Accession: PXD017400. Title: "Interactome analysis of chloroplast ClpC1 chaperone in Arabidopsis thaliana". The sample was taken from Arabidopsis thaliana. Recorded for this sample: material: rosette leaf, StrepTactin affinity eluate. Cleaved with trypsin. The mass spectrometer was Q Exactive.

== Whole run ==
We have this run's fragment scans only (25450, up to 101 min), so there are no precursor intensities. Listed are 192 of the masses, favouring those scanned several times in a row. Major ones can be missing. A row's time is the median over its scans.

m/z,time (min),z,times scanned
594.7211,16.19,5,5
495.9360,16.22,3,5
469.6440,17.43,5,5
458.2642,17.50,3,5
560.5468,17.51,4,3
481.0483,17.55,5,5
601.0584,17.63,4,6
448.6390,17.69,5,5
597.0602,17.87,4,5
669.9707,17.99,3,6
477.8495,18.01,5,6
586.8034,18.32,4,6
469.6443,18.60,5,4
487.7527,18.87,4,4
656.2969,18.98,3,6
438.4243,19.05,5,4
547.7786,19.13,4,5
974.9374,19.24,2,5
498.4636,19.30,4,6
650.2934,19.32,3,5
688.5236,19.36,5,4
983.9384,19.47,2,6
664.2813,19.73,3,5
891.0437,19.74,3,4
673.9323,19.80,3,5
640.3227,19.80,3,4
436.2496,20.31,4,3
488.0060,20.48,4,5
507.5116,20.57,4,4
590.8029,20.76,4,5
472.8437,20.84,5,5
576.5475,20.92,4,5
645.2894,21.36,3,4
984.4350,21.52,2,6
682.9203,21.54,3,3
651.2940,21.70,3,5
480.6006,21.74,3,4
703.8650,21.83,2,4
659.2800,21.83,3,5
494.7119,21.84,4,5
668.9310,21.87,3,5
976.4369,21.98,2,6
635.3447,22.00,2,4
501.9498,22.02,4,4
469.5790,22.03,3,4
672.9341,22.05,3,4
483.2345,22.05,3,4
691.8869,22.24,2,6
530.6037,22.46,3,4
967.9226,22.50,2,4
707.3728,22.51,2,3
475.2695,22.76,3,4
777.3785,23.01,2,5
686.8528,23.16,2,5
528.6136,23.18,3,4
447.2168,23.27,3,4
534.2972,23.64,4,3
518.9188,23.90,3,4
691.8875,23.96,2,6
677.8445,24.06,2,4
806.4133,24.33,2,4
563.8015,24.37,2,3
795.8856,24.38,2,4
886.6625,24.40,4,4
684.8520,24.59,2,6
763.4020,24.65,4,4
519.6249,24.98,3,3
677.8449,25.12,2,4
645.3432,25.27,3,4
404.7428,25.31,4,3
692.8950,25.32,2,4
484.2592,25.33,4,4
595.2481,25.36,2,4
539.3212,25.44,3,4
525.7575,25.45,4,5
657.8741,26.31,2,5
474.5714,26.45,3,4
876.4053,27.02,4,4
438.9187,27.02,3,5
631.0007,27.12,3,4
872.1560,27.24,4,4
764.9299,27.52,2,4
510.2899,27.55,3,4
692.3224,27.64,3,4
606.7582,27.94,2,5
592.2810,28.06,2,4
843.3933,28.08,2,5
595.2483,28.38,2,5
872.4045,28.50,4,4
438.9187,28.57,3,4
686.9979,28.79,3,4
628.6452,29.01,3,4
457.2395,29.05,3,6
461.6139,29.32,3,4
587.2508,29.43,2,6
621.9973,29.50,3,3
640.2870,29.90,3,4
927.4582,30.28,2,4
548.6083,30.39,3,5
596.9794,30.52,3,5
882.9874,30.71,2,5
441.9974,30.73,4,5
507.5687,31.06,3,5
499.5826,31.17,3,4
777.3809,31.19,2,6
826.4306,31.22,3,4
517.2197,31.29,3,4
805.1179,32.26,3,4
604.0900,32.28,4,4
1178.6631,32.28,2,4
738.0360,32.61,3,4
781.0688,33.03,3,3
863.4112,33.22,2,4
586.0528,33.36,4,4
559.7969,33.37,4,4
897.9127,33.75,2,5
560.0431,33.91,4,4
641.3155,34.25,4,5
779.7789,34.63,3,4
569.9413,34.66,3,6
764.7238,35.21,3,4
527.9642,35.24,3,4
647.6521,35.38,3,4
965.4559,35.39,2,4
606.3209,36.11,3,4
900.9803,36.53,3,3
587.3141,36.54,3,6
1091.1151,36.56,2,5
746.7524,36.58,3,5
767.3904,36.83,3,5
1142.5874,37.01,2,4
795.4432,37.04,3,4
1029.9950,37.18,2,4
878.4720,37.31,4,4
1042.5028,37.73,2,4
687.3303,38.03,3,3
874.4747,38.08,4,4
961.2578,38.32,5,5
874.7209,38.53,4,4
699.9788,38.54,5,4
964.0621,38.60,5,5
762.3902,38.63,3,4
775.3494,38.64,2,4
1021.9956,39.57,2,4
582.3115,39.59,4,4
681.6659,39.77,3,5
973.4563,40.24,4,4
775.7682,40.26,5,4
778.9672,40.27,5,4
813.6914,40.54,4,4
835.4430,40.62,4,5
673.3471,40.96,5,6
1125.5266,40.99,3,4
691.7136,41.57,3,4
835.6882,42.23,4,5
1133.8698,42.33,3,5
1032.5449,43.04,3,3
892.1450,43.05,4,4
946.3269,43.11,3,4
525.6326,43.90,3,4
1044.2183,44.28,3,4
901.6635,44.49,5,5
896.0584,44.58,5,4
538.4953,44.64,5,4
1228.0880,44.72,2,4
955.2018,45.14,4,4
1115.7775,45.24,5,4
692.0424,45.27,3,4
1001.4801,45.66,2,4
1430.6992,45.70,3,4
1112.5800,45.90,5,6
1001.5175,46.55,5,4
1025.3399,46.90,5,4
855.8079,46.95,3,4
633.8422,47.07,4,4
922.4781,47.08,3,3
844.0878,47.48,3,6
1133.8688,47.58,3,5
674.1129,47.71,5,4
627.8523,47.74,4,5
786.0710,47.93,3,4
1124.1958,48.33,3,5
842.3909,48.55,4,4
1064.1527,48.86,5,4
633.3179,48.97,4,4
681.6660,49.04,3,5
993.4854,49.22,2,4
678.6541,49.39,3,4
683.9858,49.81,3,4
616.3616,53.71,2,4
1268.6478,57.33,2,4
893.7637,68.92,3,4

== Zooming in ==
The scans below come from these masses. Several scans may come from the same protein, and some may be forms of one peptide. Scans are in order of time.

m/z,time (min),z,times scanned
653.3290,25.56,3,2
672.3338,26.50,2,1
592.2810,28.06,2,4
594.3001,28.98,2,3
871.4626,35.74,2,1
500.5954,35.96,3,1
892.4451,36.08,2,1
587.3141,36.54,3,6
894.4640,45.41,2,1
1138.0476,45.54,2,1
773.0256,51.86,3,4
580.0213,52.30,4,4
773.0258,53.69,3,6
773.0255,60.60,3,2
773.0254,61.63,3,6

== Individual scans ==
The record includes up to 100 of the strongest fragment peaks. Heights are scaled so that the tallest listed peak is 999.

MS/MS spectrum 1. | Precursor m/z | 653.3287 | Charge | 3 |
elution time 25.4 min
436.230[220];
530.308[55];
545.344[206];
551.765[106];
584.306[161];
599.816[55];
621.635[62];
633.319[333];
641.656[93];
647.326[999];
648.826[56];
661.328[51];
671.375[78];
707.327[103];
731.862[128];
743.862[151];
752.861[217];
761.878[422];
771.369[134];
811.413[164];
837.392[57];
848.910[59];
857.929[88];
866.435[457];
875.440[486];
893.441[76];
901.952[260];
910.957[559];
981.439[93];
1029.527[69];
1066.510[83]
Rank 1: HAQVPEEARELEKELR plus an aluminium ion in place of three protons (+23.958 Da), site not determined
ID confidence: highly likely
Ion assignments: 436.230 b4; 545.344 y4; 584.306 y9²⁺; 647.326 precursor-H2O³⁺; 648.826 y10²⁺; 707.327 b12²⁺; 752.861 y12-H2O²⁺; 761.878 y12²⁺; 771.369 b13²⁺; 866.435 y14-H2O²⁺; 875.440 y14²⁺; 901.952 y15-H2O²⁺; 910.957 y15²⁺

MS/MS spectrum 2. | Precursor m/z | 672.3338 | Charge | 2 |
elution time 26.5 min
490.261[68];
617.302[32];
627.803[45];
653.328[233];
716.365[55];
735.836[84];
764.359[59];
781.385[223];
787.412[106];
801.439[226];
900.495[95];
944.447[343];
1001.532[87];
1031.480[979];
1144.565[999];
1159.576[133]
Rank 1: AQLSYQYISDR
ID confidence: almost certain
Ion assignments: 490.261 y4; 653.328 y5; 764.359 y6-NH3; 781.385 y6; 944.447 y7; 1031.480 y8; 1144.565 y9

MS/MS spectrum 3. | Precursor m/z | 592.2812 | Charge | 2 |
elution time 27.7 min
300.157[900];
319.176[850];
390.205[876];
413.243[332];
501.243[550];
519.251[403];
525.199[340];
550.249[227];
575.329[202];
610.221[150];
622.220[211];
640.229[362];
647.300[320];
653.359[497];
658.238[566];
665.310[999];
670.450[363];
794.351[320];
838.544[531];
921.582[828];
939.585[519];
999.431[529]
Rank 1: AIDLIDEAGSR and an aluminium ion in place of three protons (+23.958 Da), position not fixed by the fragments
ID confidence: highly likely
Ion assignments: 300.157 b3; 319.176 y3; 390.205 y4; 413.243 b4; 501.243 y5-H2O; 519.251 y5; 640.229 y6-H2O; 647.300 b6-H2O; 658.238 y6; 665.310 b6; 794.351 b7; 999.431 y9

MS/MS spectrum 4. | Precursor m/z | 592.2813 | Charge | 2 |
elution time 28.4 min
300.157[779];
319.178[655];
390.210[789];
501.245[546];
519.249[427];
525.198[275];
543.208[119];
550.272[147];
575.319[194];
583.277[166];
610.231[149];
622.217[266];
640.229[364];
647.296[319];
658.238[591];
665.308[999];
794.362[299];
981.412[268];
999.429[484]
The same precursor as scan 3. The peaks in common include scan 3's b3, b6, b7, y3, y4, y5, y6 and y9.
Rank 1: AIDLIDEAGSR, carrying an aluminium ion in place of three protons (+23.958 Da) at an undetermined site
ID confidence: highly likely
Ion assignments: 300.157 b3; 319.178 y3; 390.210 y4; 501.245 y5-H2O; 519.249 y5; 583.277 precursor-H2O²⁺; 640.229 y6-H2O; 647.296 b6-H2O; 658.238 y6; 665.308 b6; 794.362 b7; 981.412 y9-H2O; 999.429 y9

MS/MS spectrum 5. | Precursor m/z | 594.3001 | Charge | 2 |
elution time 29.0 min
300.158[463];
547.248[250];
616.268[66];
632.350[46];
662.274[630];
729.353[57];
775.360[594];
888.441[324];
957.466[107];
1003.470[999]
Relative to scan 4, this peptide measures about 4.04 Da heavier. Shared peaks include that scan's b3. Moved by the same mass: scan 4's y6 to 662.274, y9 to 1003.470.
Rank 1: AIDLIDEAGS(fo)R
ID confidence: highly likely
Ion assignments: 300.158 b3; 547.248 y5; 662.274 y6; 775.360 y7; 888.441 y8; 1003.470 y9

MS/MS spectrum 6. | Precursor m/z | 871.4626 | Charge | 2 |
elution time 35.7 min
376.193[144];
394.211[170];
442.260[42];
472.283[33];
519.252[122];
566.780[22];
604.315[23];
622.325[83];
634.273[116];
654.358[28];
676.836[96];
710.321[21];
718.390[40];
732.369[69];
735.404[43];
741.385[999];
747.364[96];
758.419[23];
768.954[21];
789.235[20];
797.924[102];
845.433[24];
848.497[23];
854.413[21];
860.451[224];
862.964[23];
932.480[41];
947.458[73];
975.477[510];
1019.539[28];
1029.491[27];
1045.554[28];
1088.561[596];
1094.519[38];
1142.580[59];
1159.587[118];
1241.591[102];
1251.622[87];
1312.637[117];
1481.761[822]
Rank 1: FLPD(-h2o)KAIDLIDEAGSR
ID confidence: more likely than not
Ion assignments: 394.211 internal-PD(-h2o)KA; 519.252 y5; 634.273 y6; 654.358 b6; 732.369 b14-NH3²⁺; 741.385 y14²⁺; 747.364 y7; 797.924 y15²⁺; 860.451 y8; 975.477 y9; 1088.561 y10; 1142.580 y11-NH3; 1159.587 y11; 1481.761 y14

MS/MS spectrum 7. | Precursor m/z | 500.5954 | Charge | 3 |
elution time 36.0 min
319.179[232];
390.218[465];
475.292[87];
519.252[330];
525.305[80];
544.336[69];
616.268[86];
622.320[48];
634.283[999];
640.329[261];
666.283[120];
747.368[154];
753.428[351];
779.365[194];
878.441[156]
Relative to scan 4, the neutral mass is about 316.22 Da heavier. Recurring here: that scan's y3, y4 and y5.
Rank 1: PDKAIDLIDEAGSR
ID confidence: highly likely
Ion assignments: 319.179 y3; 390.218 y4; 519.252 y5; 525.305 b5; 616.268 y6-H2O; 622.320 b6-H2O; 634.283 y6; 640.329 b6; 747.368 y7; 753.428 b7

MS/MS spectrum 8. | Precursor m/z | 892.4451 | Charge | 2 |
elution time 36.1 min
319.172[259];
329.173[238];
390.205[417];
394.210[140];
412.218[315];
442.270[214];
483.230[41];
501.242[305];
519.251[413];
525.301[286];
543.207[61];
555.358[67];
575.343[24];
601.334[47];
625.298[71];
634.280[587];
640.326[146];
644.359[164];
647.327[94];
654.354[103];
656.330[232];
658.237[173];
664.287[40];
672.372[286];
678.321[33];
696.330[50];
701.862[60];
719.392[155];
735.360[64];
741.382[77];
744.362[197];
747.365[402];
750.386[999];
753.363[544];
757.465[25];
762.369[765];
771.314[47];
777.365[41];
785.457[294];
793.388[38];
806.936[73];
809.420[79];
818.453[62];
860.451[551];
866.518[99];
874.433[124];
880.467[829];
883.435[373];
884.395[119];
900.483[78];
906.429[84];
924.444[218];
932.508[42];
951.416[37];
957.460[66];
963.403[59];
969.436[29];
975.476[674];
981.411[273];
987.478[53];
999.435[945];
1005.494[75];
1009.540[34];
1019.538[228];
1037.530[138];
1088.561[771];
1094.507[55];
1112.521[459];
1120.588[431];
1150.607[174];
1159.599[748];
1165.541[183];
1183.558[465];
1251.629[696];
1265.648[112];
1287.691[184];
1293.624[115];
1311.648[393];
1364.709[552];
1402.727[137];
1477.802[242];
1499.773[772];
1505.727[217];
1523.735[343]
Rank 1: unassigned

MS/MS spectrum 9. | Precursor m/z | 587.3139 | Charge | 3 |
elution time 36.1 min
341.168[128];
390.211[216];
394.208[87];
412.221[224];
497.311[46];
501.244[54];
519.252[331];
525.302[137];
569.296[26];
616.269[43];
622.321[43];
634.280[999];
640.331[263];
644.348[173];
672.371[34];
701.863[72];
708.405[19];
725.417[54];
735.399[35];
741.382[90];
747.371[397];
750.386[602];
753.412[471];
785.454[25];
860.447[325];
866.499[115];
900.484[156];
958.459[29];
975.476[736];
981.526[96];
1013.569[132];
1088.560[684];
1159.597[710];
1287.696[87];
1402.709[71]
Against scan 7, the neutral mass is about 260.16 Da heavier. Shared peaks include that scan's y4, y5, y6 and y7. Shifted by that mass: scan 7's b5 to 785.454 (b7 here), b6 to 900.484 (b8 here), b7 to 1013.569 (b9 here).
Rank 1: FLPDKAIDLIDEAGSR
ID confidence: almost certain
Ion assignments: 390.211 y4; 412.221 internal-PDKA; 501.244 y5-H2O; 519.252 y5; 525.302 internal-PDKAI; 616.269 y6-H2O; 634.280 y6; 640.331 internal-PDKAID; 644.348 y12²⁺; 672.371 b6; 701.863 y13²⁺; 741.382 b14-NH3²⁺; 747.371 y7; 750.386 y14²⁺; 785.454 b7; 860.447 y8; 900.484 b8; 958.459 y9-NH3; 975.476 y9; 1013.569 b9; 1088.560 y10; 1159.597 y11; 1287.696 y12; 1402.709 y13

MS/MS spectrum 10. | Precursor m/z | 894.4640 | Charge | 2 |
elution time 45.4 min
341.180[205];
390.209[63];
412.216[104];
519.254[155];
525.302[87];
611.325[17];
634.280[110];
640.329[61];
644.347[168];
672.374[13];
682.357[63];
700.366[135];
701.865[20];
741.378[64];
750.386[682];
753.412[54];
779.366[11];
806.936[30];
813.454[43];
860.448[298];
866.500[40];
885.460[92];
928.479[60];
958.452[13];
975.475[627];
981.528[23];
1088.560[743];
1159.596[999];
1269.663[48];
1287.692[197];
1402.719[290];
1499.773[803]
Relative to scan 9, this peptide measures about 27.99 Da heavier. Shared peaks include scan 9's y9, y10, y11, y12, y12²⁺, y13, y13²⁺ and y14²⁺. Moved by the same mass: scan 9's b6 to 700.366, b7 to 813.454, b8 to 928.479.
Rank 1: (fo)-FLPDKAIDLIDEAGSR
ID confidence: highly likely
Ion assignments: 341.180 internal-PDK; 390.209 y4; 519.254 y5; 525.302 internal-PDKAI; 611.325 b5-H2O; 634.280 y6; 640.329 internal-PDKAID; 644.347 y12²⁺; 672.374 a6; 682.357 b6-H2O; 700.366 b6; 701.865 y13²⁺; 741.378 y14-H2O²⁺; 750.386 y14²⁺; 806.936 y15²⁺; 813.454 b7; 860.448 y8; 885.460 precursor-H2O²⁺; 928.479 b8; 958.452 y9-NH3; 975.475 y9; 1088.560 y10; 1159.596 y11; 1269.663 b11; 1287.692 y12; 1402.719 y13; 1499.773 y14

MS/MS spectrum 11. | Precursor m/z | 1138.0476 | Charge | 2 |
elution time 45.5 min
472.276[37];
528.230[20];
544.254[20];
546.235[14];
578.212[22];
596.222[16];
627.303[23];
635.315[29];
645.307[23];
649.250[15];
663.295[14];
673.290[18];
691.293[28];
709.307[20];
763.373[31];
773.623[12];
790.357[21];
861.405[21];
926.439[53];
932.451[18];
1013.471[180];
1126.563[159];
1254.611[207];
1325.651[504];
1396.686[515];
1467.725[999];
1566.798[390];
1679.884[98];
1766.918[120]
Rank 1: YTDESLVAAAQLSYQYISD(-h2o)R
ID confidence: more likely than not
Other contenders: YTDESLVAAAQLSYQYIS(-h2o)DR, less likely
Same sequence; the site is what is uncertain.
Ion assignments, taking the likeliest candidate: 578.212 b5-H2O; 596.222 b5; 635.315 y5; 691.293 b6-H2O; 709.307 b6; 763.373 y6; 790.357 b7-H2O; 861.405 b8-H2O; 926.439 y7; 932.451 b9-H2O; 1013.471 y8; 1126.563 y9; 1254.611 y10; 1325.651 y11; 1396.686 y12; 1467.725 y13; 1566.798 y14; 1679.884 y15; 1766.918 y16

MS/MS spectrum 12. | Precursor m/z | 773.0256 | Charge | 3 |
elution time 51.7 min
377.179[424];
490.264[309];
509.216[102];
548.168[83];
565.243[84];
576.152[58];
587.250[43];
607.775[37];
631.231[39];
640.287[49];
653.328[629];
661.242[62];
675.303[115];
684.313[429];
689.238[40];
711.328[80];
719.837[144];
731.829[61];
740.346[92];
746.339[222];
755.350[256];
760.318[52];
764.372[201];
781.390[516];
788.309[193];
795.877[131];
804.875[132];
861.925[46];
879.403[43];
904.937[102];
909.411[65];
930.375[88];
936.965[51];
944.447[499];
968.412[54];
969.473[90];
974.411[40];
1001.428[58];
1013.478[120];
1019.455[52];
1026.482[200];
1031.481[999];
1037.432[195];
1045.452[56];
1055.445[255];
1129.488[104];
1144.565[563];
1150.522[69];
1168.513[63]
Rank 1: no peptide assigned

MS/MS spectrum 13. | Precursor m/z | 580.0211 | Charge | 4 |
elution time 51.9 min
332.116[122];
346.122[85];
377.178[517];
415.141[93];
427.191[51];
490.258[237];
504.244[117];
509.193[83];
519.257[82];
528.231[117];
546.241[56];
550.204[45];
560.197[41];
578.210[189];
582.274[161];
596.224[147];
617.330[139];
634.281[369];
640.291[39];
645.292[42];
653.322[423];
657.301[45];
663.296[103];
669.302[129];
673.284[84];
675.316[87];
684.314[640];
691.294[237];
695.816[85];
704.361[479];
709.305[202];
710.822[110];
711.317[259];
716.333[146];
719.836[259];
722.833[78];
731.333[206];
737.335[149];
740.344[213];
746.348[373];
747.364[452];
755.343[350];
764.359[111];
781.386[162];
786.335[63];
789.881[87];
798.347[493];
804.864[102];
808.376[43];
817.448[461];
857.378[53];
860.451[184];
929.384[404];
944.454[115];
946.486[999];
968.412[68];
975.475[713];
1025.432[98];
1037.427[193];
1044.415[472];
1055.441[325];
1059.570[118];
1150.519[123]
Rank 1: no reliable match

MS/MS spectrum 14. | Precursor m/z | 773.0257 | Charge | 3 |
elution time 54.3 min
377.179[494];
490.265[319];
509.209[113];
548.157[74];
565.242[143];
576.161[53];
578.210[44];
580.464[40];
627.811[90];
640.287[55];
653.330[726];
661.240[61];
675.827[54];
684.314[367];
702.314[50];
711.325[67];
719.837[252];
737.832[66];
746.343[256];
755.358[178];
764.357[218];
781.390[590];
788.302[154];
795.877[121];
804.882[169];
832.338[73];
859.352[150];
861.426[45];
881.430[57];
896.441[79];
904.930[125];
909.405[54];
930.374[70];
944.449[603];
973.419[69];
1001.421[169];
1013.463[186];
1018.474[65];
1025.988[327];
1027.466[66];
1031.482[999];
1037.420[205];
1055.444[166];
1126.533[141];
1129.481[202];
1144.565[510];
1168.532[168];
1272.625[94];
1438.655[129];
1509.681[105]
Rank 1: none found

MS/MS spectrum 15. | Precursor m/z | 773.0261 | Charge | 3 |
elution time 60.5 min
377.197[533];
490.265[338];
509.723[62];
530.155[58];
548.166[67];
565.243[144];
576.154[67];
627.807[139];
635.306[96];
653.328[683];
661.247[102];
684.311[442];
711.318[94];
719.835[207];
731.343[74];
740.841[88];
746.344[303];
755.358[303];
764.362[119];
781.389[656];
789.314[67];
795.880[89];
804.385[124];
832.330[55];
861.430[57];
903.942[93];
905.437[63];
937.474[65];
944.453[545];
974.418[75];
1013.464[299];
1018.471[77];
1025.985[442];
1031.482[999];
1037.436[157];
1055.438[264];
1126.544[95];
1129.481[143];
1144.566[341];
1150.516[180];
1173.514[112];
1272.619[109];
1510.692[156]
Rank 1: unknown

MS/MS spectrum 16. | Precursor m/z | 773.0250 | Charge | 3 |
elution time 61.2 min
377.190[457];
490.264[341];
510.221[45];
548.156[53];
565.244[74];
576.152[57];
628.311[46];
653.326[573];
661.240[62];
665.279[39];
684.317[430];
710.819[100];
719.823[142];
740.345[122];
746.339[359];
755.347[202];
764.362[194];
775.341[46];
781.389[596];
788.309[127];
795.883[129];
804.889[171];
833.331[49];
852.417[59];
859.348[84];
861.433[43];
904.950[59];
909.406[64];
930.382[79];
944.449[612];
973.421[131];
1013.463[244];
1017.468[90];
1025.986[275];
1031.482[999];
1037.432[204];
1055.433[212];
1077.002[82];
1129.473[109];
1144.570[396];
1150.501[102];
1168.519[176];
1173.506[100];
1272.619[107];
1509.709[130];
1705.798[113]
Rank 1: none found

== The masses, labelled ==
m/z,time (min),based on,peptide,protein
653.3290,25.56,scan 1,HAQVPEEARELEKELR with an aluminium ion in place of three protons (+23.958 Da) (unlocalised),CLPC1
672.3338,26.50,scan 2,AQLSYQYISDR,CLPC1
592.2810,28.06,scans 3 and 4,AIDLIDEAGSR + an aluminium ion in place of three protons (+23.958 Da) (site open),CLPC1 (or a close relative)
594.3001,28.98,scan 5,AIDLIDEAGS(fo)R,CLPC1 (or a close relative)
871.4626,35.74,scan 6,FLPD(-h2o)KAIDLIDEAGSR (uncertain),"CLPC1 (or a close relative), if the peptide is right"
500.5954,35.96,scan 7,PDKAIDLIDEAGSR,CLPC1 (or a close relative)
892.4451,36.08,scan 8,unlabelled,-
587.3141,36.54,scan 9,FLPDKAIDLIDEAGSR,CLPC1 (or a close relative)
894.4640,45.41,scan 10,(fo)-FLPDKAIDLIDEAGSR,CLPC1 (or a close relative)
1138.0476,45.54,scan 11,YTDESLVAAAQLSYQYISD(-h2o)R (site uncertain),CLPC1
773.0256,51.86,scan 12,unlabelled,-
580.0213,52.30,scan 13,unlabelled,-
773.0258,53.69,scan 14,unlabelled,-
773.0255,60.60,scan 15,unlabelled,-
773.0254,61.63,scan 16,unlabelled,-

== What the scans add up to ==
- Scans 1, 2, 3, 4, 5, 7, 9, 10 and 11: 6 peptides of Chaperone protein ClpC1, chloroplastic (CLPC1, Q9FI56). These scans cover residues 460-495 and 500-515 of its 929 residues. 3 of the peptides could also come from a close relative. Scan 6 may belong here too.